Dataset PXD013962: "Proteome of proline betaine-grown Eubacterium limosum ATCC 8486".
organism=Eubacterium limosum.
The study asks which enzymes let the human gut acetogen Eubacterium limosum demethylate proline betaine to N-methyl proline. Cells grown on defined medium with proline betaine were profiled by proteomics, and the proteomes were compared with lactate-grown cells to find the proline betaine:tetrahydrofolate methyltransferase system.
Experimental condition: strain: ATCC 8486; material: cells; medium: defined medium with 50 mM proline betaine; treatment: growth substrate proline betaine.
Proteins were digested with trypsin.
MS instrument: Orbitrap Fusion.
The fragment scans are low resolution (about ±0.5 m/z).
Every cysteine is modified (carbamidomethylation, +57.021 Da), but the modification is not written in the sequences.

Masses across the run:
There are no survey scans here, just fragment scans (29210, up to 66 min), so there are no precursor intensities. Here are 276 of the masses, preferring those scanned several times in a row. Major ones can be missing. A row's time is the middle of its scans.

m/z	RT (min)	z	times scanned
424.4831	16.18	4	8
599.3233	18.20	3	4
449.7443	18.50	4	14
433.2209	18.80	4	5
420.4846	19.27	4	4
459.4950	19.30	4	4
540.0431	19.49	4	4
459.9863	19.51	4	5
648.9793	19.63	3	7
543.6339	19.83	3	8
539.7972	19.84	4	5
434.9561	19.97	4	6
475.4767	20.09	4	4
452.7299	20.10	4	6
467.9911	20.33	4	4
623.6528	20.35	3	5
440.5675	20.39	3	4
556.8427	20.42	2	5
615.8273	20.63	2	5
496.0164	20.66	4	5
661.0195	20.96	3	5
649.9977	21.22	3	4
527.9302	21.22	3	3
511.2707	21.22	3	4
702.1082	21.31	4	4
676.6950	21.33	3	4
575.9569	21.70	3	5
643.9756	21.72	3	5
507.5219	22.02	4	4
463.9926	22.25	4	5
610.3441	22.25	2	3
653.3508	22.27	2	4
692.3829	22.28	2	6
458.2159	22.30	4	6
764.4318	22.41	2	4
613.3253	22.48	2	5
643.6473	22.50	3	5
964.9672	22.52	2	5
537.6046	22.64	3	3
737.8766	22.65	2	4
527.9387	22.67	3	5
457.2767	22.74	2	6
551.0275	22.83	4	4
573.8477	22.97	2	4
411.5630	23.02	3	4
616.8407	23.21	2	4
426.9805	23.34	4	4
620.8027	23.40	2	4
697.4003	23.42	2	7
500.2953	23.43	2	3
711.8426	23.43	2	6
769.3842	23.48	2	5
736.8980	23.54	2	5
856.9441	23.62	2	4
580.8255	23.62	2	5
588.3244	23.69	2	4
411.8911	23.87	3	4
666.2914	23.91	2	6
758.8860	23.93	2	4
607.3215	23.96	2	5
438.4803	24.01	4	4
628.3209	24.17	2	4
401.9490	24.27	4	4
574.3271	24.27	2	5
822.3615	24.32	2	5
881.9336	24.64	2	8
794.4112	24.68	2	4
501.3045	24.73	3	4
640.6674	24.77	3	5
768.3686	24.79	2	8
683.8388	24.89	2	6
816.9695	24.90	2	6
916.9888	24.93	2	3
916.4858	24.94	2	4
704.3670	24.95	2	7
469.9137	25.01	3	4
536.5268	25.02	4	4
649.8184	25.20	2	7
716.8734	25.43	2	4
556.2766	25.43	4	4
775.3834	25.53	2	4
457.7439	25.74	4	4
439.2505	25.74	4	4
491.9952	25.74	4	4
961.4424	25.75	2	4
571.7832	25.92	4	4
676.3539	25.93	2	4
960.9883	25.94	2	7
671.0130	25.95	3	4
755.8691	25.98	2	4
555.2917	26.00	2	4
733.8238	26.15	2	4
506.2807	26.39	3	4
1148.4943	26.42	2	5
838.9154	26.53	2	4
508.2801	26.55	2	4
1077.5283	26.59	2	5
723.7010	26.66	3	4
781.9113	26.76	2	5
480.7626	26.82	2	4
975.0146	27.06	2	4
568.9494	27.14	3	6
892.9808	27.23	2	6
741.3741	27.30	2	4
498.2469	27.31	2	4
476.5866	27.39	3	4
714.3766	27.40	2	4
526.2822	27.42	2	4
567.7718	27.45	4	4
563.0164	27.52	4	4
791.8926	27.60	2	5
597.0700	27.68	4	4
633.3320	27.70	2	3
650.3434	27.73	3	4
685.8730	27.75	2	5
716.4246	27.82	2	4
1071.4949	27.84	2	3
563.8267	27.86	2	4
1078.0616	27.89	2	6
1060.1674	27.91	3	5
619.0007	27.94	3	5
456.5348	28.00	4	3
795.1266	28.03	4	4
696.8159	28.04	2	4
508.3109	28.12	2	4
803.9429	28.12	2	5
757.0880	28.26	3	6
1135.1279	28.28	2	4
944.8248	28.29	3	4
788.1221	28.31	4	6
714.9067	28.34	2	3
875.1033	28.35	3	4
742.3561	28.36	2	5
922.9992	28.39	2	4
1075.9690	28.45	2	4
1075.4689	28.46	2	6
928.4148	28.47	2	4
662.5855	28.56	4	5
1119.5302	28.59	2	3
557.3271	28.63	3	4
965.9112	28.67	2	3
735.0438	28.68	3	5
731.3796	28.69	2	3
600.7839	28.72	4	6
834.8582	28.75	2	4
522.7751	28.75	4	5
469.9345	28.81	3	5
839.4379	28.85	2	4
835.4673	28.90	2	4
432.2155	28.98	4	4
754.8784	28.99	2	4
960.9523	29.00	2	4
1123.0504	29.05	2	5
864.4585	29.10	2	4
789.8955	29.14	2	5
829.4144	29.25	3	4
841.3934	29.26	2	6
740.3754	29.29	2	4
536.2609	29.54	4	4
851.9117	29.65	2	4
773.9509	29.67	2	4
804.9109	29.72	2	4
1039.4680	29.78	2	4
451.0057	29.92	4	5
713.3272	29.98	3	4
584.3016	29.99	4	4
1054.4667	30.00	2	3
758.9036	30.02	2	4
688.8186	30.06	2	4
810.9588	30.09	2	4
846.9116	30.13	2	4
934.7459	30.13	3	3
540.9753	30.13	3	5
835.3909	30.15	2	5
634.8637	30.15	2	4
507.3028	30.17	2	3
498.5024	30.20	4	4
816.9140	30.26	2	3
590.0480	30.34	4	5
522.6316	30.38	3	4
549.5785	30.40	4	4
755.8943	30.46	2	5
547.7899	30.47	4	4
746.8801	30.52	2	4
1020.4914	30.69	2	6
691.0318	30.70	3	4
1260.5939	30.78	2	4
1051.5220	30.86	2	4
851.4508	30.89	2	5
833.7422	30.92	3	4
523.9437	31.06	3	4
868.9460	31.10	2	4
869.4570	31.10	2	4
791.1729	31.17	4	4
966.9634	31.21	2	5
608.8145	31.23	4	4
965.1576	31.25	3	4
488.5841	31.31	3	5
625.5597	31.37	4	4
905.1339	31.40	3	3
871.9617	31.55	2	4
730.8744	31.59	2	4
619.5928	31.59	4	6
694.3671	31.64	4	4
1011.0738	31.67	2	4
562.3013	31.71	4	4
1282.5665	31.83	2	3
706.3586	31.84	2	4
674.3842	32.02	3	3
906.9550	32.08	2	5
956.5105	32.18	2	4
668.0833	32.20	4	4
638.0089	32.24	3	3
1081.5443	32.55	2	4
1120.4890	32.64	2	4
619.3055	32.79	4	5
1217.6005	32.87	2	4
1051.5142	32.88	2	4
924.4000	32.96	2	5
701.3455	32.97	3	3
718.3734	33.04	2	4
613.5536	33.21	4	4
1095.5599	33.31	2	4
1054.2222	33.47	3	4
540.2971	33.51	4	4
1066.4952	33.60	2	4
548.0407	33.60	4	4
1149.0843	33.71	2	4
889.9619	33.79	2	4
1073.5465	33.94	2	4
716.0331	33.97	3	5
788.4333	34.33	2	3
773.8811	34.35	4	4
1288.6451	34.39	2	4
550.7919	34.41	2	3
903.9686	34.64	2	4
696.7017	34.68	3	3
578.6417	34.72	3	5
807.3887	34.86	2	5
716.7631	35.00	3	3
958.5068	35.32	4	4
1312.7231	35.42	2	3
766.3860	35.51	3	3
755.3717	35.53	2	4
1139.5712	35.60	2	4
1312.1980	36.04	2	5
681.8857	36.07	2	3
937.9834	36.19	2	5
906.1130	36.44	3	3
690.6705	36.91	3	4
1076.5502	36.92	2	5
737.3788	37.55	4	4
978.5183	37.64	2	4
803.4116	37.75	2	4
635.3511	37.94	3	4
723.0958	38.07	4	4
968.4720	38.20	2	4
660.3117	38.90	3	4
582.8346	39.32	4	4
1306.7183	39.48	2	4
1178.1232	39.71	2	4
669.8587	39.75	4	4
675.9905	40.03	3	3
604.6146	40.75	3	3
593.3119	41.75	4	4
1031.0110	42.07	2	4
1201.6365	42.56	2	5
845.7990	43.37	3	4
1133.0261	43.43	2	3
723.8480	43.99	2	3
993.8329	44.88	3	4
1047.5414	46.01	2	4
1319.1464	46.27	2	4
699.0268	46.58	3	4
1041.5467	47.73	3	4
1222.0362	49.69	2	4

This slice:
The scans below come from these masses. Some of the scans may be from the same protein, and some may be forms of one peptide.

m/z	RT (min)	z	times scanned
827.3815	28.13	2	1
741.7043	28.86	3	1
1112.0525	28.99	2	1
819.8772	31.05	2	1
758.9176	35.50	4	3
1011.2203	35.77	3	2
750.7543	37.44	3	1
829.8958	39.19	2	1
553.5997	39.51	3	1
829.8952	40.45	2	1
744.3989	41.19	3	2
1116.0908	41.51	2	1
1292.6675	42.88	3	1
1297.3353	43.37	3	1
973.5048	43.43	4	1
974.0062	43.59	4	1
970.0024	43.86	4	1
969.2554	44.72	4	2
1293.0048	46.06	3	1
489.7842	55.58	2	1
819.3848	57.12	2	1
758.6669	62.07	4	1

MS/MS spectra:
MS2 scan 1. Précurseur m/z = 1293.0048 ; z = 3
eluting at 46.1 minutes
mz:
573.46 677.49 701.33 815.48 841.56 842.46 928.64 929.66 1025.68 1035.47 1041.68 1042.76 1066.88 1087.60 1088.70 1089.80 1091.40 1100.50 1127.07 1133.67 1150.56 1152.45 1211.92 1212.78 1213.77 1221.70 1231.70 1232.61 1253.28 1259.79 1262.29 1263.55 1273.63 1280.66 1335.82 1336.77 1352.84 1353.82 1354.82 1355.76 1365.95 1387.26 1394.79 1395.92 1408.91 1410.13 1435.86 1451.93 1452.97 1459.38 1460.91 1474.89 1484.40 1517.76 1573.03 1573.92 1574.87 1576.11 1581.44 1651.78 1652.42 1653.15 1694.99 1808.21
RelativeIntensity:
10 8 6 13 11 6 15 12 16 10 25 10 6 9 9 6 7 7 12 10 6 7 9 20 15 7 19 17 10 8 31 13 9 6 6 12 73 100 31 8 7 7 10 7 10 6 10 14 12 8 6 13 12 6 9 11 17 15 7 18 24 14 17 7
Peptide call: IIAAGACAIDMGFPAITETYIN(deam)EVPTLLLNQPDLTK with an M+2 precursor
Confidence in the match: tentative
Other candidates: IIAAGACAIDMGFPAITETYINEVPTLLLNQPDLTK with an M+3 precursor - speculative; IIAAGACAIDMGFPAITETYINEVPTLLLN(deam)QPDLTK with an M+2 precursor - speculative
Source protein: CO-methylating acetyl-CoA synthase (acsB, A0AAC9W319)
What each peak is under the best match: 573.46 = y5 | 701.33 = y6 | 815.48 = y7 | 928.64 = y8 | 1041.68 = y9 | 1352.84 = y12 | 1451.93 = y13 | 1152.45 = y20(2+) | 1394.79 = y25(2+) | 1517.76 = y27(2+) | 841.56 = b9 | 1087.60 = b11 | 1212.78 = b23(2+) | 1262.29 = b24(2+) | 1651.78 = b31(2+) | 1335.82 = y12-NH3 | 1273.63 = b13-H2O | 1253.28 = b24-H2O(2+) | 1408.91 = b27-H2O(2+) | 842.46 = b9 13C | 1042.76 = y9 13C | 1452.97 = y13 13C

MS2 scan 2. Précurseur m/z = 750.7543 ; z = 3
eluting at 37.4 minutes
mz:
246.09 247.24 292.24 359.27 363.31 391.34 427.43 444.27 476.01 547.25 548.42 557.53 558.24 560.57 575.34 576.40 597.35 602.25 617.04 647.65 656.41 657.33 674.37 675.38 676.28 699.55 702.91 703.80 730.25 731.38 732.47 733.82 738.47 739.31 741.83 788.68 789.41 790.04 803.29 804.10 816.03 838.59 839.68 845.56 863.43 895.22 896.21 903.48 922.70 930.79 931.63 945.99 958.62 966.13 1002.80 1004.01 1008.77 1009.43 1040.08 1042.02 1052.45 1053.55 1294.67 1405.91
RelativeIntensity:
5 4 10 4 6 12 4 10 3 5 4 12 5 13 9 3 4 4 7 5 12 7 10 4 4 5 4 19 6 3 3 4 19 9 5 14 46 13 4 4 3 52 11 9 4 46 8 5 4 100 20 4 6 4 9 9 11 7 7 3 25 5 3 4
Peptide call: SFGVALVTQDIPGVAVIIGEHK
Confidence in the match: firm
Source protein: CO-methylating acetyl-CoA synthase (acsB, A0AAC9W319)
What each peak is: 560.57 = y11(2+) | 617.04 = y12(2+) | 738.47 = y14(2+) | 789.41 = y15(2+) | 838.59 = y16(2+) | 895.22 = y17(2+) | 930.79 = y18(2+) | 1008.77 = y20(2+) | 292.24 = b3 | 391.34 = b4 | 575.34 = b6 | 903.48 = b9 | 1052.45 = b21(2+) | 656.41 = b7-H2O | 444.27 = b5-H2O or y13-H2O(3+) | 557.53 = b11-H2O(2+) or b6-H2O | 674.37 = b7 or y13(2+) | 576.40 = b6 13C

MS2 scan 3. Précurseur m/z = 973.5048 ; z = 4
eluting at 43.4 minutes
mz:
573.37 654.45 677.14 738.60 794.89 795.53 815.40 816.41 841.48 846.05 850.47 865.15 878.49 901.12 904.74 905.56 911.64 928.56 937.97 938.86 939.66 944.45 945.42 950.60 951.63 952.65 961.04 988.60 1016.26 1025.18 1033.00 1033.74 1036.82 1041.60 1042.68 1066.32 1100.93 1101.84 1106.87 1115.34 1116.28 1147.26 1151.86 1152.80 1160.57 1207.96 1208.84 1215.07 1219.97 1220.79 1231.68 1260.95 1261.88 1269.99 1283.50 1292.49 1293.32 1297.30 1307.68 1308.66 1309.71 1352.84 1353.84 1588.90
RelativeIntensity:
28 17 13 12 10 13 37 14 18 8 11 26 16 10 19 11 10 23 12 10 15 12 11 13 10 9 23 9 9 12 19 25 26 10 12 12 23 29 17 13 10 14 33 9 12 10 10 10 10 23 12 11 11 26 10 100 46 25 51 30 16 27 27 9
Peptide call: IIAAGACAIDM(ox)GFPAITETYINEVPTLLLNQPDLTK with an M+1 precursor
Confidence in the match: good
Source protein: CO-methylating acetyl-CoA synthase (acsB, A0AAC9W319)
What each peak is: 573.37 = y5 | 815.40 = y7 | 928.56 = y8 | 1041.60 = y9 | 1352.84 = y12 | 677.14 = y12(2+) | 904.74 = y16(2+) | 1036.82 = y18(2+) | 1151.86 = y20(2+) | 1292.49 = y23(2+) | 841.48 = b9 | 1160.57 = b12 | 1307.68 = b13 | 1588.90 = b16 | 1269.99 = b24(2+) | 901.12 = b18-H2O(2+) | 1033.00 = b20-H2O(2+) | 816.41 = y7 13C | 1308.66 = b13 13C | 1353.84 = y12 13C

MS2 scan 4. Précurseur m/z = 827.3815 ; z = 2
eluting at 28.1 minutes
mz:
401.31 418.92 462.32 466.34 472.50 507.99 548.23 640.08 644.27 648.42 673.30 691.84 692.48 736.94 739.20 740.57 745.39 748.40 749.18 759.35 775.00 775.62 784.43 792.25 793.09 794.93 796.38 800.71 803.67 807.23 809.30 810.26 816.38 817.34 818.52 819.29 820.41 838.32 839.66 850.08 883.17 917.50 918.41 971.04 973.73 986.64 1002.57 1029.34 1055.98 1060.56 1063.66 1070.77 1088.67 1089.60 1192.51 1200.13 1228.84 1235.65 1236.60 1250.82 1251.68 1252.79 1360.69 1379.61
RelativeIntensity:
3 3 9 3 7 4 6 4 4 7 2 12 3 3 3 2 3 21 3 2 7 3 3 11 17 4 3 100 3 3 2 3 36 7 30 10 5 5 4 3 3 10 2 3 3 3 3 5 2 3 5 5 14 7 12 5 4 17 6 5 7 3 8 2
Peptide call: ASIM(ox)FGNTPAGEWEK
Confidence in the match: firm
Source protein: CO-methylating acetyl-CoA synthase (acsB, A0AAC9W319)
What each peak is: 462.32 = y3 | 648.42 = y5 | 816.38 = y7 | 917.50 = y8 | 1088.67 = y10 | 1235.65 = y11 | 691.84 = y12(2+) | 748.40 = y13(2+) | 792.25 = y14(2+) | 838.32 = b8 | 1063.66 = b11 | 1192.51 = b12 | 401.31 = b4-H2O | 548.23 = b5-H2O | 1360.69 = b13-H2O | 818.52 = precursor-H2O(2+) | 817.34 = y7 13C | 1089.60 = y10 13C | 1236.60 = y11 13C

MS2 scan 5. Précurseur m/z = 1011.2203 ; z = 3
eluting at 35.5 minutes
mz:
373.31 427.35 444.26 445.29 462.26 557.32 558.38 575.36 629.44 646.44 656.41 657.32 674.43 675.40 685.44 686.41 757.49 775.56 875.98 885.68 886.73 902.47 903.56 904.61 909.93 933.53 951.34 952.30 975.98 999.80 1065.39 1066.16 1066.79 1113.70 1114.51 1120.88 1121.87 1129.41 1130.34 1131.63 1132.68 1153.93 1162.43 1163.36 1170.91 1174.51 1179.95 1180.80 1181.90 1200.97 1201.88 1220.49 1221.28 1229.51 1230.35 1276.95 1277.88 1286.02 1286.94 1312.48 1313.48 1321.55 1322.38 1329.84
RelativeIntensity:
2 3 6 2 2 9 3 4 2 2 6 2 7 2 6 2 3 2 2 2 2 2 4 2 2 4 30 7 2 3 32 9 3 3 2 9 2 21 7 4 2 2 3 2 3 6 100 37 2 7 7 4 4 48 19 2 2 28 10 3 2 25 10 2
Relative to scan 2, this peptide measures about 781.40 Da heavier. Recurring here: that scan's b6 and b9. Moved by the same mass, divided by the ion's charge: scan 2's y11(2+) to 951.34 (y18(2+) here), y14(2+) to 1129.41 (y21(2+) here), y15(2+) to 1179.95 (y22(2+) here), y16(2+) to 1229.51 (y23(2+) here), y17(2+) to 1286.02 (y24(2+) here).
Peptide call: SFGVALVTQDIPGVAVIIGEHKDPEQLAK
Confidence in the match: good
Source protein: CO-methylating acetyl-CoA synthase (acsB, A0AAC9W319)
What each peak is: 685.44 = y6 | 951.34 = y18(2+) | 1065.39 = y20(2+) | 1129.41 = y21(2+) | 1179.95 = y22(2+) | 1229.51 = y23(2+) | 1286.02 = y24(2+) | 1321.55 = y25(2+) | 462.26 = b5 | 575.36 = b6 | 674.43 = b7 | 775.56 = b8 | 903.56 = b9 | 1131.63 = b11 | 1120.88 = y21-NH3(2+) | 373.31 = b4-H2O | 444.26 = b5-H2O | 557.32 = b6-H2O | 656.41 = b7-H2O | 757.49 = b8-H2O | 1113.70 = b11-H2O | 445.29 = b5-H2O 13C | 558.38 = b6-H2O 13C | 657.32 = b7-H2O 13C | 675.40 = b7 13C | 686.41 = y6 13C | 904.61 = b9 13C | 1114.51 = b11-H2O 13C | 1132.68 = b11 13C

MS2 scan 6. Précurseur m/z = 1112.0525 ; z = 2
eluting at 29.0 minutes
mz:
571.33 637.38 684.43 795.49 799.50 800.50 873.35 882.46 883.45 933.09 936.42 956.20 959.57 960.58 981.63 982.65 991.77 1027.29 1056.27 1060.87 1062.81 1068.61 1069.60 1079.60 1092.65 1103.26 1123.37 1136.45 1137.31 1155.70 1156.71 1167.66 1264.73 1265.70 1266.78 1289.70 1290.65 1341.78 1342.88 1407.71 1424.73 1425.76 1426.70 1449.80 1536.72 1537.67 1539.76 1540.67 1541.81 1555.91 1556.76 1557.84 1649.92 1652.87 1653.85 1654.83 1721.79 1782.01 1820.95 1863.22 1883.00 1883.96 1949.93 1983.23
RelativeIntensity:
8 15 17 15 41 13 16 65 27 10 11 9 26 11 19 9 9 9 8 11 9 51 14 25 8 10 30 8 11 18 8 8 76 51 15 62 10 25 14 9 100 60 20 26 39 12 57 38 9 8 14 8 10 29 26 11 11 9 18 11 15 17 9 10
Peptide call: IKVTEIDCPVSVSSAFEGER
Confidence in the match: firm
Source protein: CO-methylating acetyl-CoA synthase (acsB, A0AAC9W319)
What each peak is: 637.38 = y5 | 795.49 = y7 | 882.46 = y8 | 981.63 = y9 | 1068.61 = y10 | 1167.66 = y11 | 1264.73 = y12 | 1424.73 = y13 | 1539.76 = y14 | 1652.87 = y15 | 1782.01 = y16 | 1883.00 = y17 | 991.77 = y18(2+) | 571.33 = b5 | 684.43 = b6 | 799.50 = b7 | 959.57 = b8 | 1155.70 = b10 | 1341.78 = b12 | 1407.71 = y13-NH3 | 1103.26 = precursor-H2O(2+) | 800.50 = b7 13C | 883.45 = y8 13C | 960.58 = b8 13C | 982.65 = y9 13C | 1069.60 = y10 13C | 1156.71 = b10 13C | 1265.70 = y12 13C | 1342.88 = b12 13C | 1425.76 = y13 13C | 1540.67 = y14 13C | 1653.85 = y15 13C | 1883.96 = y17 13C

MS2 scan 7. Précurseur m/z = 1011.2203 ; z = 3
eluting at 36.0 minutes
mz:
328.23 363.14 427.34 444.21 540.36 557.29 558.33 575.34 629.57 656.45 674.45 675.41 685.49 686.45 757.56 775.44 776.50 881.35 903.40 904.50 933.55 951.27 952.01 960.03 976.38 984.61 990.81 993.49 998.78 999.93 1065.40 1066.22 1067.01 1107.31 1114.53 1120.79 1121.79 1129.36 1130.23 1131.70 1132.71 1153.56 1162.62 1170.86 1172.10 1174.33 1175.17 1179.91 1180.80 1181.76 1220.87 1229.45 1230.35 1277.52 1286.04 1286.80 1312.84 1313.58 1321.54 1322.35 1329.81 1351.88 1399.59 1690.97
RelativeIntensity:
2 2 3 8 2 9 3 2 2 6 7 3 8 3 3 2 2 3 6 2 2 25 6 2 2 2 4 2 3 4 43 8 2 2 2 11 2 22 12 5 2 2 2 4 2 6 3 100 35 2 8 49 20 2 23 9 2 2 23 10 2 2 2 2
The same precursor as scan 5 and at about the same time. Shared peaks include that scan's b11, y6, y18(2+), y21(2+), y22(2+), y23(2+), y24(2+) and y25(2+).
Peptide call: SFGVALVTQDIPGVAVIIGEHKDPEQLAK
Confidence in the match: good
Source protein: CO-methylating acetyl-CoA synthase (acsB, A0AAC9W319)
What each peak is: 685.49 = y6 | 951.27 = y18(2+) | 1129.36 = y21(2+) | 1179.91 = y22(2+) | 1229.45 = y23(2+) | 1286.04 = y24(2+) | 1321.54 = y25(2+) | 881.35 = y25(3+) | 575.34 = b6 | 674.45 = b7 | 775.44 = b8 | 903.40 = b9 | 1131.70 = b11 | 1174.33 = b23(2+) | 998.78 = y19-H2O(2+) | 1170.86 = y22-H2O(2+) | 444.21 = b5-H2O | 557.29 = b6-H2O | 656.45 = b7-H2O | 757.56 = b8-H2O | 1065.40 = y20(2+) or y9 | 558.33 = b6-H2O 13C | 675.41 = b7 13C | 686.45 = y6 13C | 904.50 = b9 13C | 1132.71 = b11 13C

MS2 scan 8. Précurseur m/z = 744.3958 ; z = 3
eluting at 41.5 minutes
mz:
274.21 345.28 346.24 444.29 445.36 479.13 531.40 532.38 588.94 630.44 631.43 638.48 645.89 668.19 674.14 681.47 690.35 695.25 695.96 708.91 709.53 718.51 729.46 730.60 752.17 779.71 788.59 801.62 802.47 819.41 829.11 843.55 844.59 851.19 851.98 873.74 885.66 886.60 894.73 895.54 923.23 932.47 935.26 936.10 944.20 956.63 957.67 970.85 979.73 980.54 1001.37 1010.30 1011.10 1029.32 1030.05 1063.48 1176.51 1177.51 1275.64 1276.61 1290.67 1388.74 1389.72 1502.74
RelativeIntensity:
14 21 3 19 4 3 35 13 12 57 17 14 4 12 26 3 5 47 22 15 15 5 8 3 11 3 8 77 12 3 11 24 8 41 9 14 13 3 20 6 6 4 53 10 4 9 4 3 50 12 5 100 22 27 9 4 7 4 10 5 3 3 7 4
Peptide call: VIPCGYEIEDVINVVSVAVR
Confidence in the match: firm
Source protein: CO-methylating acetyl-CoA synthase (acsB, A0AAC9W319)
What each peak is: 274.21 = y2 | 345.28 = y3 | 444.29 = y4 | 531.40 = y5 | 630.44 = y6 | 729.46 = y7 | 843.55 = y8 | 956.63 = y9 | 1010.30 = y18(2+) | 690.35 = b6 | 819.41 = b7 | 932.47 = b8 | 1176.51 = b10 | 588.94 = b10(2+) | 1275.64 = b11 | 638.48 = b11(2+) | 1388.74 = b12 | 695.25 = b12(2+) | 1502.74 = b13 | 752.17 = b13(2+) | 801.62 = b14(2+) | 851.19 = b15(2+) | 894.73 = b16(2+) | 944.20 = b17(2+) | 979.73 = b18(2+) | 1029.32 = b19(2+) | 885.66 = b16-H2O(2+) | 935.26 = b17-H2O(2+) | 445.36 = y4 13C | 532.38 = y5 13C | 631.43 = y6 13C | 730.60 = y7 13C | 844.59 = y8 13C | 957.67 = y9 13C | 1177.51 = b10 13C | 1276.61 = b11 13C

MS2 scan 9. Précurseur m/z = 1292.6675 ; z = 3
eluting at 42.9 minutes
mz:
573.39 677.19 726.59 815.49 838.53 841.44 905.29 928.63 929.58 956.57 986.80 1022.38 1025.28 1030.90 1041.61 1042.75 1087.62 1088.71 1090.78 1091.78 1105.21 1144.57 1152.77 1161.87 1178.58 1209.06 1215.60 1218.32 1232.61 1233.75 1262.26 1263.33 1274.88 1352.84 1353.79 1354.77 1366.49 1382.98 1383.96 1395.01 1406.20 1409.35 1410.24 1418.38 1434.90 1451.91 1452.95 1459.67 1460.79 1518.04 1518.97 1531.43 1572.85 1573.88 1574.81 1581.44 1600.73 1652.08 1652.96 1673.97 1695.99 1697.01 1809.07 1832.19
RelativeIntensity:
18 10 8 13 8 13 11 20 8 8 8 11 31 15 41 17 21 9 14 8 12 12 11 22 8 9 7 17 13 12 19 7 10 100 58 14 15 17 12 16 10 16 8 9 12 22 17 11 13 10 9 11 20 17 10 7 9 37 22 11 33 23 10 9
Peptide call: IIAAGACAIDMGFPAITETYIN(deam)EVPTLLLNQPDLTK with an M+1 precursor
Confidence in the match: good
Source protein: CO-methylating acetyl-CoA synthase (acsB, A0AAC9W319)
What each peak is: 573.39 = y5 | 815.49 = y7 | 928.63 = y8 | 1041.61 = y9 | 1352.84 = y12 | 677.19 = y12(2+) | 1451.91 = y13 | 726.59 = y13(2+) | 1695.99 = y15 | 1809.07 = y16 | 905.29 = y16(2+) | 986.80 = y17(2+) | 1209.06 = y21(2+) | 1366.49 = y24(2+) | 1395.01 = y25(2+) | 1518.04 = y27(2+) | 841.44 = b9 | 956.57 = b10 | 1087.62 = b11 | 1144.57 = b12 | 1459.67 = b15 | 1572.85 = b16 | 1673.97 = b17 | 1090.78 = b21(2+) | 1262.26 = b24(2+) | 1652.08 = b31(2+) | 1434.90 = y13-NH3 | 1025.28 = b20-H2O(2+) | 929.58 = y8 13C | 1042.75 = y9 13C | 1088.71 = b11 13C | 1353.79 = y12 13C | 1452.95 = y13 13C | 1573.88 = b16 13C | 1697.01 = y15 13C

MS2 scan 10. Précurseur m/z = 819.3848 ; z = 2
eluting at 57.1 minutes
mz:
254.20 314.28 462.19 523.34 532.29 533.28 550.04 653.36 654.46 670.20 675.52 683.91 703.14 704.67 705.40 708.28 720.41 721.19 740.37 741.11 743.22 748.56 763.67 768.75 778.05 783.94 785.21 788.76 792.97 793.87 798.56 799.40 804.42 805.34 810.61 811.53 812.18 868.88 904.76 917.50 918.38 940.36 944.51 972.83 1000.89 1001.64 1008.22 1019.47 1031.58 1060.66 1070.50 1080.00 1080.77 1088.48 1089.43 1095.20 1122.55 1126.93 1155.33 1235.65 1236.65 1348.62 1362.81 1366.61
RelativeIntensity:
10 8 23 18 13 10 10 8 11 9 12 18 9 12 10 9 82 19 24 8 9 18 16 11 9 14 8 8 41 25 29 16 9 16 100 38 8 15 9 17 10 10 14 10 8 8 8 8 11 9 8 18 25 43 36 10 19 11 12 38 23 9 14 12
Against scan 4, the neutral mass is about 15.99 Da lighter. The peaks in common include scan 4's y3, y8, y10 and y11. Shifted by that mass, divided by the ion's charge: that scan's y12(2+) to 683.91, y13(2+) to 740.37, y14(2+) to 783.94.
Peptide call: ASIMFGNTPAGEWEK
Confidence in the match: firm
Source protein: CO-methylating acetyl-CoA synthase (acsB, A0AAC9W319)
What each peak is: 462.19 = y3 | 917.50 = y8 | 1031.58 = y9 | 1088.48 = y10 | 1235.65 = y11 | 1366.61 = y12 | 683.91 = y12(2+) | 740.37 = y13(2+) | 783.94 = y14(2+) | 550.04 = b5 | 1070.50 = y10-H2O | 1348.62 = y12-H2O | 254.20 = b3-H2O | 532.29 = b5-H2O | 804.42 = b8-H2O | 805.34 = b8-NH3 | 810.61 = precursor-H2O(2+) | 918.38 = y8 13C | 1089.43 = y10 13C | 1236.65 = y11 13C

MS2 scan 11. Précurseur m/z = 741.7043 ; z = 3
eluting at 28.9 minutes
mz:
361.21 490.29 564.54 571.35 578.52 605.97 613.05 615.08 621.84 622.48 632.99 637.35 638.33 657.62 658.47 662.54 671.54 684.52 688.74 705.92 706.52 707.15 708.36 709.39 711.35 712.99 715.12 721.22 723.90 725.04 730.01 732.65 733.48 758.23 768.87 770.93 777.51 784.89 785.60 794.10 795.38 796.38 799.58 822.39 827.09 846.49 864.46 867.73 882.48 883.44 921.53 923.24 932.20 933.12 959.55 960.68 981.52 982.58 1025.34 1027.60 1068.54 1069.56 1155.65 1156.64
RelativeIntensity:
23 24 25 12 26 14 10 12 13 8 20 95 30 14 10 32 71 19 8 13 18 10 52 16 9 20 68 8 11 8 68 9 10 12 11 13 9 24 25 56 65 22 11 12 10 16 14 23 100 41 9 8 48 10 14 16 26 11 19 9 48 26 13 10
The same neutral mass as scan 6, at another charge and at about the same time. Shared peaks include that scan's b7, b8, b10, y5, y7, y8, y9 and y10.
Peptide call: IKVTEIDCPVSVSSAFEGER
Confidence in the match: firm
Source protein: CO-methylating acetyl-CoA synthase (acsB, A0AAC9W319)
What each peak is: 361.21 = y3 | 490.29 = y4 | 637.35 = y5 | 708.36 = y6 | 795.38 = y7 | 882.48 = y8 | 981.52 = y9 | 1068.54 = y10 | 632.99 = y12(2+) | 712.99 = y13(2+) | 827.09 = y15(2+) | 571.35 = b5 | 684.52 = b6 | 799.58 = b7 | 959.55 = b8 | 1155.65 = b10 | 578.52 = b10(2+) | 621.84 = b11(2+) | 671.54 = b12(2+) | 715.12 = b13(2+) | 794.10 = b15(2+) | 867.73 = b16(2+) | 932.20 = b17(2+) | 960.68 = b18(2+) | 1025.34 = b19(2+) | 864.46 = y8-H2O | 613.05 = b11-H2O(2+) | 662.54 = b12-H2O(2+) | 705.92 = b13-H2O(2+) | 923.24 = b17-H2O(2+) | 638.33 = y5 13C | 709.39 = y6 13C | 796.38 = y7 13C | 883.44 = y8 13C | 982.58 = y9 13C | 1069.56 = y10 13C | 1156.64 = b10 13C

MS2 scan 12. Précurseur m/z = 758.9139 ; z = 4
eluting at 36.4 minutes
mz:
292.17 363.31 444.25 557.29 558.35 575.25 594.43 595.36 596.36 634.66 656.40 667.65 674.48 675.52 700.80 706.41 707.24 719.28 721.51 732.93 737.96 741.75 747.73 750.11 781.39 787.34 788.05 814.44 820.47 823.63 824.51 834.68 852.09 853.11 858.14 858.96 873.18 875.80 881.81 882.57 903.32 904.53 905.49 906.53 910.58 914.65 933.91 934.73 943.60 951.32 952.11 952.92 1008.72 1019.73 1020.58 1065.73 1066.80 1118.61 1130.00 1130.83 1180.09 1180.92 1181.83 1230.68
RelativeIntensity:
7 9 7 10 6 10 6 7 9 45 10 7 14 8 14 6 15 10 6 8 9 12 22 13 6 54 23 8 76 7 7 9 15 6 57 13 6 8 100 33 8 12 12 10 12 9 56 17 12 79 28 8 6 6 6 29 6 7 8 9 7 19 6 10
Against scan 5, the neutral mass is about 0.99 Da heavier. Recurring here: that scan's b6, b7, y18(2+) and y22(2+).
Peptide call: SFGVALVTQ(deam)DIPGVAVIIGEHKDPEQLAK
Confidence in the match: tentative
Other candidates: SFGVALVTQDIPGVAVIIGEHKDPEQ(deam)LAK - speculative; SFGVALVTQDIPGVAVIIGEHKDPEQLAK with an M+1 precursor - speculative
Source protein: CO-methylating acetyl-CoA synthase (acsB, A0AAC9W319), if the peptide is right
What each peak is under the best match: 1065.73 = y9 | 824.51 = y15(2+) | 951.32 = y18(2+) | 634.66 = y18(3+) | 1130.00 = y21(2+) | 1180.09 = y22(2+) | 787.34 = y22(3+) | 820.47 = y23(3+) | 858.14 = y24(3+) | 881.81 = y25(3+) | 914.65 = y26(3+) | 933.91 = y27(3+) | 292.17 = b3 | 575.25 = b6 | 674.48 = b7 | 904.53 = b9 | 1019.73 = b10 | 910.58 = y8-H2O | 444.25 = b5-H2O | 557.29 = b6-H2O | 656.40 = b7-H2O | 363.31 = a4 | 675.52 = b7 13C | 1066.80 = y9 13C

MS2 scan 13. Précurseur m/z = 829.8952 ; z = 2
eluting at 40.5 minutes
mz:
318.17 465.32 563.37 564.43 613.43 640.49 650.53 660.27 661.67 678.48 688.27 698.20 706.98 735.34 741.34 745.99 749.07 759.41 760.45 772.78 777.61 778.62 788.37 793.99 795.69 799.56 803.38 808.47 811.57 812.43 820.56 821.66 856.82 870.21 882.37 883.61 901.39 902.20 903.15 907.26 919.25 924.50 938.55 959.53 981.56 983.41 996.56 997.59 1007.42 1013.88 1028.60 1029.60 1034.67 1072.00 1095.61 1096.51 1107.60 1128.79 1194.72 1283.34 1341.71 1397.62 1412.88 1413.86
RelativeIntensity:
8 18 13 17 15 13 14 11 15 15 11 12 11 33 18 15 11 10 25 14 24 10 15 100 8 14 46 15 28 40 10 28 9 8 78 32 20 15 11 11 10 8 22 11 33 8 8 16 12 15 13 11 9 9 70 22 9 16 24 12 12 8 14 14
Peptide call: VFAFVNVFGDWDDK
Confidence in the match: firm
Source protein: CO-methylating acetyl-CoA synthase (acsB, A0AAC9W319)
What each peak is: 563.37 = y4 | 735.34 = y6 | 882.37 = y7 | 981.56 = y8 | 1095.61 = y9 | 1194.72 = y10 | 1341.71 = y11 | 1412.88 = y12 | 706.98 = y12(2+) | 318.17 = b3 | 465.32 = b4 | 564.43 = b5 | 678.48 = b6 | 777.61 = b7 | 924.50 = b8 | 1397.62 = b12 | 759.41 = b7-H2O | 760.45 = b7-NH3 | 650.53 = a6 | 778.62 = b7 13C | 1096.51 = y9 13C | 1413.86 = y12 13C

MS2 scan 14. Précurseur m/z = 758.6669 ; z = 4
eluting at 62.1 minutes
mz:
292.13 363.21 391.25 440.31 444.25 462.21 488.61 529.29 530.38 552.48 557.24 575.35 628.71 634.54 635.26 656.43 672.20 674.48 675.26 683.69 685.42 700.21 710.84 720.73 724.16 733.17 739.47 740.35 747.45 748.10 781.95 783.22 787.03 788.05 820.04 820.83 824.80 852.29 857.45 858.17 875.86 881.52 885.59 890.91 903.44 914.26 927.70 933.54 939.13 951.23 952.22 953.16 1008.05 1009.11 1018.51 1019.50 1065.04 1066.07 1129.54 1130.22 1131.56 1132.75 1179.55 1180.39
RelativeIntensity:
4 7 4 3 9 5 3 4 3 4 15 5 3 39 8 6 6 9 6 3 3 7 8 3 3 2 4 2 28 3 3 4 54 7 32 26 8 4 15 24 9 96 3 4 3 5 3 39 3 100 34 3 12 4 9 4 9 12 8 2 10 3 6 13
The same neutral mass as scan 5, at another charge, but 27 min later. Recurring here: scan 5's b6, b7, b9, b11, y6, y18(2+), y20(2+) and y22(2+).
Peptide call: SFGVALVTQDIPGVAVIIGEHKDPEQLAK
Confidence in the match: firm
Source protein: CO-methylating acetyl-CoA synthase (acsB, A0AAC9W319)
What each peak is: 685.42 = y6 | 824.80 = y15(2+) | 951.23 = y18(2+) | 634.54 = y18(3+) | 1008.05 = y19(2+) | 1065.04 = y20(2+) | 1179.55 = y22(2+) | 787.03 = y22(3+) | 820.04 = y23(3+) | 857.45 = y24(3+) | 881.52 = y25(3+) | 933.54 = y27(3+) | 292.13 = b3 | 391.25 = b4 | 462.21 = b5 | 575.35 = b6 | 674.48 = b7 | 903.44 = b9 | 1018.51 = b10 | 1131.56 = b11 | 444.25 = b5-H2O | 557.24 = b6-H2O | 656.43 = b7-H2O | 747.45 = a8 or y21-H2O(3+) | 1019.50 = b10 13C | 1132.75 = b11 13C

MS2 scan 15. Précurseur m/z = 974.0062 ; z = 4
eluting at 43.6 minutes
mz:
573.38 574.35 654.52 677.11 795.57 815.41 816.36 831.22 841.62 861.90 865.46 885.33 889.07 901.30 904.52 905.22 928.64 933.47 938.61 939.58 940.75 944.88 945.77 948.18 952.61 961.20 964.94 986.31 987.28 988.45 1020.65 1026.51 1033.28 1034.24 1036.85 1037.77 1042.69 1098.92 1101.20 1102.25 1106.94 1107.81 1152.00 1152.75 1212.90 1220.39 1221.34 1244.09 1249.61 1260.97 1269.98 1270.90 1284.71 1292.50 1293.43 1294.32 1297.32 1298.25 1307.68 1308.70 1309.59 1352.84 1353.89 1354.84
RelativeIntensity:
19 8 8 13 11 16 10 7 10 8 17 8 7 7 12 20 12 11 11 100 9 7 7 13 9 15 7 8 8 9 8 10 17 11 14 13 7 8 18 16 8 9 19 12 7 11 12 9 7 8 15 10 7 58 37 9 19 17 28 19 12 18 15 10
Peptide call: IIAAGACAIDM(ox)GFPAITETYINEVPTLLLNQPDLTK with an M+3 precursor
Confidence in the match: good
Source protein: CO-methylating acetyl-CoA synthase (acsB, A0AAC9W319)
What each peak is: 573.38 = y5 | 815.41 = y7 | 928.64 = y8 | 1352.84 = y12 | 677.11 = y12(2+) | 986.31 = y17(2+) | 1036.85 = y18(2+) | 1101.20 = y19(2+) | 1152.00 = y20(2+) | 1244.09 = y22(2+) | 1292.50 = y23(2+) | 841.62 = b9 | 1307.68 = b13 | 1098.92 = b21(2+) | 1220.39 = b23(2+) | 1269.98 = b24(2+) | 938.61 = b10-H2O | 1033.28 = b20-H2O(2+) | 574.35 = y5 13C | 816.36 = y7 13C | 1308.70 = b13 13C | 1353.89 = y12 13C

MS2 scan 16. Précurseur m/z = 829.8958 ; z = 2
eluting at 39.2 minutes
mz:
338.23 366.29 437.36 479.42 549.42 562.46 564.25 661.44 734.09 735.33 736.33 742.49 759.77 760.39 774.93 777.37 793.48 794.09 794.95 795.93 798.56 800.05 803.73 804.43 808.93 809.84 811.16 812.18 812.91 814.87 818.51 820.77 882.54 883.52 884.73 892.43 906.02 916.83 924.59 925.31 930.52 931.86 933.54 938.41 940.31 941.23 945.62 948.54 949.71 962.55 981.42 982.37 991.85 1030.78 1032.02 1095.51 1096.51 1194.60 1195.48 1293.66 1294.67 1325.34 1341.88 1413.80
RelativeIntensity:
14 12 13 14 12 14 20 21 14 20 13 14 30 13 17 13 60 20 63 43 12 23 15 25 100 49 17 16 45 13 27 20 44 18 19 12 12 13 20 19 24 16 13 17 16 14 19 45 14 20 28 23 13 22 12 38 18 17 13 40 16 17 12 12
Same precursor as scan 13. Shared peaks include that scan's b5, b7, b8, y6, y7, y9, y10 and y11.
Peptide call: VFAFVNVFGDWDDK
Confidence in the match: firm
Source protein: CO-methylating acetyl-CoA synthase (acsB, A0AAC9W319)
What each peak is: 735.33 = y6 | 882.54 = y7 | 1095.51 = y9 | 1194.60 = y10 | 1341.88 = y11 | 564.25 = b5 | 777.37 = b7 | 924.59 = b8 | 661.44 = b6-NH3 | 760.39 = b7-NH3 | 437.36 = a4 | 981.42 = y8 or b9 | 820.77 = precursor-H2O(2+) | 736.33 = y6 13C | 883.52 = y7 13C | 1195.48 = y10 13C

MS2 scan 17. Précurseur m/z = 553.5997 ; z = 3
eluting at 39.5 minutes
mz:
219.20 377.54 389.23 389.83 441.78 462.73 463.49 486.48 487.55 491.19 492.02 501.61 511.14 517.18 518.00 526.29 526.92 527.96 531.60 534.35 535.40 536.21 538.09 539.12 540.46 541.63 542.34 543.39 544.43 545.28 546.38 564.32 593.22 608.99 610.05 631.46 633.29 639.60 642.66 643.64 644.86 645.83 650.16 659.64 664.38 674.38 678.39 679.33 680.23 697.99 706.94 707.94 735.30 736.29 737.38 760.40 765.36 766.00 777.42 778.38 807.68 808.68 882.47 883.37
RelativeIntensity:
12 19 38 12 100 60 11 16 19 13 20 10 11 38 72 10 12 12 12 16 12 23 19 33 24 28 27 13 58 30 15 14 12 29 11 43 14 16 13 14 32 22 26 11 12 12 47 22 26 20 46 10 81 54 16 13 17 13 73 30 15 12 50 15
Same neutral mass as scan 16, at another charge and at about the same time. Shared peaks include scan 16's b5, b7, y6 and y7.
Peptide call: VFAFVNVFGDWDDK
Confidence in the match: good
Source protein: CO-methylating acetyl-CoA synthase (acsB, A0AAC9W319)
What each peak is: 735.30 = y6 | 882.47 = y7 | 441.78 = y7(2+) | 706.94 = y12(2+) | 564.32 = b5 | 777.42 = b7 | 389.23 = b7(2+) | 462.73 = b8(2+) | 219.20 = a2 | 491.19 = y8(2+) or b9(2+) | 678.39 = b6 or y5 | 778.38 = b7 13C | 883.37 = y7 13C

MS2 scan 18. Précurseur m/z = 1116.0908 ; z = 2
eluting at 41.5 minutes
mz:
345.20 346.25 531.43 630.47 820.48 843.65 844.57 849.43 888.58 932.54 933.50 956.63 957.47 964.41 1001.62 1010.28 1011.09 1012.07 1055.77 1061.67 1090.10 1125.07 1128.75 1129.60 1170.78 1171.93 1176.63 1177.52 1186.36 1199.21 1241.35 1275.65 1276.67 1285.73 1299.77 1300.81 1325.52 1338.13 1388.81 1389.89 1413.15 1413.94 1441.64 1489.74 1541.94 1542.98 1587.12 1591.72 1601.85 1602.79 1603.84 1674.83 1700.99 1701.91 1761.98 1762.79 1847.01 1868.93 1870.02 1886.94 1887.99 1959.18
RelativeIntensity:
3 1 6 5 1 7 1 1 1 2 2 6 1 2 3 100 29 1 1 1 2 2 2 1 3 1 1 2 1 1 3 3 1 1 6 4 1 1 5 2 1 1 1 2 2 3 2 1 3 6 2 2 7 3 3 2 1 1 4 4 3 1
The same neutral mass as scan 8, in a different charge state and at about the same time. Shared peaks include scan 8's b11, b12, y3, y5, y6, y8, y9 and y18(2+).
Peptide call: VIPCGYEIEDVINVVSVAVR
Confidence in the match: firm
Source protein: CO-methylating acetyl-CoA synthase (acsB, A0AAC9W319)
What each peak is: 345.20 = y3 | 531.43 = y5 | 630.47 = y6 | 843.65 = y8 | 956.63 = y9 | 1170.78 = y11 | 1299.77 = y12 | 1761.98 = y16 | 1010.28 = y18(2+) | 932.54 = b8 | 1176.63 = b10 | 1275.65 = b11 | 1388.81 = b12 | 1601.85 = b14 | 1700.99 = b15 | 1886.94 = b17 | 1870.02 = b17-NH3 | 844.57 = y8 13C | 957.47 = y9 13C | 1171.93 = y11 13C | 1276.67 = b11 13C | 1300.81 = y12 13C | 1389.89 = b12 13C | 1701.91 = b15 13C | 1762.79 = y16 13C | 1887.99 = b17 13C

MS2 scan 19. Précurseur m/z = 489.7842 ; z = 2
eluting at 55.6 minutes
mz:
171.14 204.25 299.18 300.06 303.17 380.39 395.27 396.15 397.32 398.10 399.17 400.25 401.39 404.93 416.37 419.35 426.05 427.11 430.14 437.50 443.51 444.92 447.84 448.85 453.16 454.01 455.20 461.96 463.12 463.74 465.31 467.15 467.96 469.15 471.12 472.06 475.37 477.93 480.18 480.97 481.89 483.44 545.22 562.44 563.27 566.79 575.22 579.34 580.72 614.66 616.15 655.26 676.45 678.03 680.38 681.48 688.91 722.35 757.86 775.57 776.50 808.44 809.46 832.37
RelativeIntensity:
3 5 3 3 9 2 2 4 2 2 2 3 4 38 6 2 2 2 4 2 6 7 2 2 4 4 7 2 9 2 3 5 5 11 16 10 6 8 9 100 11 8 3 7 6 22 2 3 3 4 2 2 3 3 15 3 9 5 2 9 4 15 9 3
Peptide call: GLQTYLVGK
Confidence in the match: firm
Source protein: CO-methylating acetyl-CoA synthase (acsB, A0AAC9W319)
What each peak is: 204.25 = y2 | 303.17 = y3 | 416.37 = y4 | 579.34 = y5 | 680.38 = y6 | 808.44 = y7 | 404.93 = y7(2+) | 171.14 = b2 | 299.18 = b3 | 400.25 = b4 | 676.45 = b6 | 775.57 = b7 | 832.37 = b8 | 545.22 = b5-H2O | 480.97 = precursor-H2O(2+) | 681.48 = y6 13C | 776.50 = b7 13C | 809.46 = y7 13C

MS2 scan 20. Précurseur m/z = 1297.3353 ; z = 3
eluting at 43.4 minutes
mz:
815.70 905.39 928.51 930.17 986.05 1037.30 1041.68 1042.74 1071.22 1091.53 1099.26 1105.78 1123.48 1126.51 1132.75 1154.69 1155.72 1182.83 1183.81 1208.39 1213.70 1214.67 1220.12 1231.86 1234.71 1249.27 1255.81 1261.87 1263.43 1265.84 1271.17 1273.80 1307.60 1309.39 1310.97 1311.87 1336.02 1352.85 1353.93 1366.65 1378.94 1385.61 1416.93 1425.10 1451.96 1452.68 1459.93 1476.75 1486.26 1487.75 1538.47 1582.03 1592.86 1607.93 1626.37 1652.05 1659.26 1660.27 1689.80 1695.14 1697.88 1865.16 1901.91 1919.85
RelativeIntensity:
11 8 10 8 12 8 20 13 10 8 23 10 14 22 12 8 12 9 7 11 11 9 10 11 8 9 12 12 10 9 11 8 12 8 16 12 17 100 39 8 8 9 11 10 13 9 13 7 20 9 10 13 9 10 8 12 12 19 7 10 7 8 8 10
Peptide call: IIAAGACAIDM(ox)GFPAITETYINEVPTLLLNQPDLTK
Confidence in the match: good
Source protein: CO-methylating acetyl-CoA synthase (acsB, A0AAC9W319)
What each peak is: 928.51 = y8 | 1041.68 = y9 | 1154.69 = y10 | 1255.81 = y11 | 1352.85 = y12 | 1451.96 = y13 | 1695.14 = y15 | 1208.39 = y21(2+) | 1582.03 = y28(2+) | 1307.60 = b13 | 1689.80 = b17 | 1155.72 = b22(2+) | 1220.12 = b23(2+) | 1538.47 = b29(2+) | 1234.71 = y22-H2O(2+) | 1309.39 = b25-H2O(2+) | 1042.74 = y9 13C | 1353.93 = y12 13C

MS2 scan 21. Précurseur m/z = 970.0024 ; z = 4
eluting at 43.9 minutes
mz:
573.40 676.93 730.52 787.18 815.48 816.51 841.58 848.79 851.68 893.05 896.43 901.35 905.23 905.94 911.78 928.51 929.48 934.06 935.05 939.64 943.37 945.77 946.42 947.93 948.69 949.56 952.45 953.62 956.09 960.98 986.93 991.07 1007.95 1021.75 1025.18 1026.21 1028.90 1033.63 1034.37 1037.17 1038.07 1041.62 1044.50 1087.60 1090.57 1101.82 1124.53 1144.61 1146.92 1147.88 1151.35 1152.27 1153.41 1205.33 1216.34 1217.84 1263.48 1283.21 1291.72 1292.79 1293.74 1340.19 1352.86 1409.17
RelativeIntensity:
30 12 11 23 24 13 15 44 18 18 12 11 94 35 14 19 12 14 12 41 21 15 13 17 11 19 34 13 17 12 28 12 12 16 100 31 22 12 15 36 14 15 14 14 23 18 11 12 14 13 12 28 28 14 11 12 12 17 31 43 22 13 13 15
Peptide call: IIAAGACAIDMGFPAITETYIN(deam)EVPTLLLNQPDLTK with an M+2 precursor
Confidence in the match: good
Source protein: CO-methylating acetyl-CoA synthase (acsB, A0AAC9W319)
What each peak is: 573.40 = y5 | 815.48 = y7 | 928.51 = y8 | 1041.62 = y9 | 1352.86 = y12 | 848.79 = y15(2+) | 905.23 = y16(2+) | 1037.17 = y18(2+) | 1101.82 = y19(2+) | 1152.27 = y20(2+) | 1292.79 = y23(2+) | 841.58 = b9 | 1087.60 = b11 | 1144.61 = b12 | 1291.72 = b13 | 952.45 = b19(2+) | 1034.37 = b20(2+) | 1090.57 = b21(2+) | 1025.18 = b20-H2O(2+) | 816.51 = y7 13C | 929.48 = y8 13C

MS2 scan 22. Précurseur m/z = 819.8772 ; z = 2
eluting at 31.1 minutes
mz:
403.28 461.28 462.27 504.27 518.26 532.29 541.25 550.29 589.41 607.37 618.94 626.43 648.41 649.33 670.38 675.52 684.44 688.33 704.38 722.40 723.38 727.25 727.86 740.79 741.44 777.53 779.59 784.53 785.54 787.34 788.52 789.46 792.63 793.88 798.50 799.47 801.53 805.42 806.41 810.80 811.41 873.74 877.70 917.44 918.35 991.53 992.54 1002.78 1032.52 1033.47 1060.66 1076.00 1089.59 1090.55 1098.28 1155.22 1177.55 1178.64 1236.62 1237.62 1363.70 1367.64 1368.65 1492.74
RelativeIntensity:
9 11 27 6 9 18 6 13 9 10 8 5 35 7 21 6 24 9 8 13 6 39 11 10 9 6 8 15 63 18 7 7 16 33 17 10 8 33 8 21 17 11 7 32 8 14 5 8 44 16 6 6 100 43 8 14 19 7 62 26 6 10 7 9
Relative to scan 10, this peptide measures about 0.98 Da heavier. Shared peaks include scan 10's b5, y3 and y8.
Peptide call: ASIMFGN(deam)TPAGEWEK
Confidence in the match: firm
Source protein: CO-methylating acetyl-CoA synthase (acsB, A0AAC9W319)
What each peak is: 462.27 = y3 | 648.41 = y5 | 917.44 = y8 | 1032.52 = y9 | 1089.59 = y10 | 1236.62 = y11 | 618.94 = y11(2+) | 1367.64 = y12 | 684.44 = y12(2+) | 784.53 = y14(2+) | 403.28 = b4 | 550.29 = b5 | 607.37 = b6 | 722.40 = b7 | 991.53 = b10 | 1177.55 = b12 | 1363.70 = b13 | 1492.74 = b14 | 798.50 = y7-H2O | 675.52 = y12-H2O(2+) | 532.29 = b5-H2O | 589.41 = b6-H2O | 704.38 = b7-H2O | 805.42 = b8-H2O | 810.80 = precursor-H2O(2+) | 649.33 = y5 13C | 723.38 = b7 13C | 799.47 = y7-H2O 13C | 918.35 = y8 13C | 992.54 = b10 13C | 1033.47 = y9 13C | 1090.55 = y10 13C | 1178.64 = b12 13C | 1237.62 = y11 13C | 1368.65 = y12 13C

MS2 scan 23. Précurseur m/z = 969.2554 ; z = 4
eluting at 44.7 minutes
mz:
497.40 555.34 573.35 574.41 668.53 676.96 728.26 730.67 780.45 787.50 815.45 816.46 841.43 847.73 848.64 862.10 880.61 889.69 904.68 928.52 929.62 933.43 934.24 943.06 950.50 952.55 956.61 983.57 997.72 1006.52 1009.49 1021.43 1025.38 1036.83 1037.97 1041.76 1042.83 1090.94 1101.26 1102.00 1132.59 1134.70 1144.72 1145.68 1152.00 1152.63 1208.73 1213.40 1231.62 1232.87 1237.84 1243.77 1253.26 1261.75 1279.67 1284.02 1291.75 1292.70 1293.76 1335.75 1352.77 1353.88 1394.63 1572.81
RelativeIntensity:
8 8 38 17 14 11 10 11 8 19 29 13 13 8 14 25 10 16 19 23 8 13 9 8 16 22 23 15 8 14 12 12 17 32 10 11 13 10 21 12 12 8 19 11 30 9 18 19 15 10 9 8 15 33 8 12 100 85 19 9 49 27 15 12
Relative to scan 20, the neutral mass is about 15.99 Da lighter. The peaks in common include scan 20's y8, y9 and y12. Moved by the same mass: scan 20's b13 to 1291.75.
Peptide call: IIAAGACAIDMGFPAITETYINEVPTLLLNQPDLTK
Confidence in the match: firm
Source protein: CO-methylating acetyl-CoA synthase (acsB, A0AAC9W319)
What each peak is: 573.35 = y5 | 815.45 = y7 | 928.52 = y8 | 1041.76 = y9 | 1352.77 = y12 | 676.96 = y12(2+) | 904.68 = y16(2+) | 1036.83 = y18(2+) | 1101.26 = y19(2+) | 1152.00 = y20(2+) | 1243.77 = y22(2+) | 497.40 = b6 | 728.26 = b8 | 841.43 = b9 | 956.61 = b10 | 1291.75 = b13 | 1572.81 = b16 | 952.55 = b19(2+) | 1261.75 = b24(2+) | 555.34 = y5-H2O | 1335.75 = y12-NH3 | 574.41 = y5 13C | 816.46 = y7 13C | 929.62 = y8 13C | 1292.70 = b13 13C | 1353.88 = y12 13C

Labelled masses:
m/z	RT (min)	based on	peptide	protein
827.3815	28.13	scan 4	ASIM(ox)FGNTPAGEWEK	acsB
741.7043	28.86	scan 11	IKVTEIDCPVSVSSAFEGER	acsB
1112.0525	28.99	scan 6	IKVTEIDCPVSVSSAFEGER	acsB
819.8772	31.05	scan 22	ASIMFGN(deam)TPAGEWEK	acsB
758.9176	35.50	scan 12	SFGVALVTQ(deam)DIPGVAVIIGEHKDPEQLAK (uncertain)	acsB, if the peptide is right
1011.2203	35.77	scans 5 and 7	SFGVALVTQDIPGVAVIIGEHKDPEQLAK	acsB
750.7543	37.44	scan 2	SFGVALVTQDIPGVAVIIGEHK	acsB
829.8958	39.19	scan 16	VFAFVNVFGDWDDK	acsB
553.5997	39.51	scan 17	VFAFVNVFGDWDDK	acsB
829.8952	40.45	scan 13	VFAFVNVFGDWDDK	acsB
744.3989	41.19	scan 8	VIPCGYEIEDVINVVSVAVR	acsB
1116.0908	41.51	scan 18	VIPCGYEIEDVINVVSVAVR	acsB
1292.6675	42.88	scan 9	IIAAGACAIDMGFPAITETYIN(deam)EVPTLLLNQPDLTK with an M+1 precursor	acsB
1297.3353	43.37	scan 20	IIAAGACAIDM(ox)GFPAITETYINEVPTLLLNQPDLTK	acsB
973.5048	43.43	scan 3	IIAAGACAIDM(ox)GFPAITETYINEVPTLLLNQPDLTK with an M+1 precursor	acsB
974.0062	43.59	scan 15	IIAAGACAIDM(ox)GFPAITETYINEVPTLLLNQPDLTK with an M+3 precursor	acsB
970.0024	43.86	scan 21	IIAAGACAIDMGFPAITETYIN(deam)EVPTLLLNQPDLTK with an M+2 precursor	acsB
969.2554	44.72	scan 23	IIAAGACAIDMGFPAITETYINEVPTLLLNQPDLTK	acsB
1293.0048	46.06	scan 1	IIAAGACAIDMGFPAITETYIN(deam)EVPTLLLNQPDLTK with an M+2 precursor (uncertain)	acsB
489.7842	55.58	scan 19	GLQTYLVGK	acsB
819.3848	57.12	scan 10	ASIMFGNTPAGEWEK	acsB
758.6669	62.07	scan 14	SFGVALVTQDIPGVAVIIGEHKDPEQLAK	acsB

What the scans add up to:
- Scans 1, 2, 3, 4, 5, 6, 7, 8, 9, 10, 11, 13, 14, 15, 16, 17, 18, 19, 20, 21, 22 and 23: 8 peptides of CO-methylating acetyl-CoA synthase (acsB, A0AAC9W319). These scans cover residues 126-154, 163-171, 189-223, 232-281 and 294-313 of its 715 residues. Scan 12 may belong here too.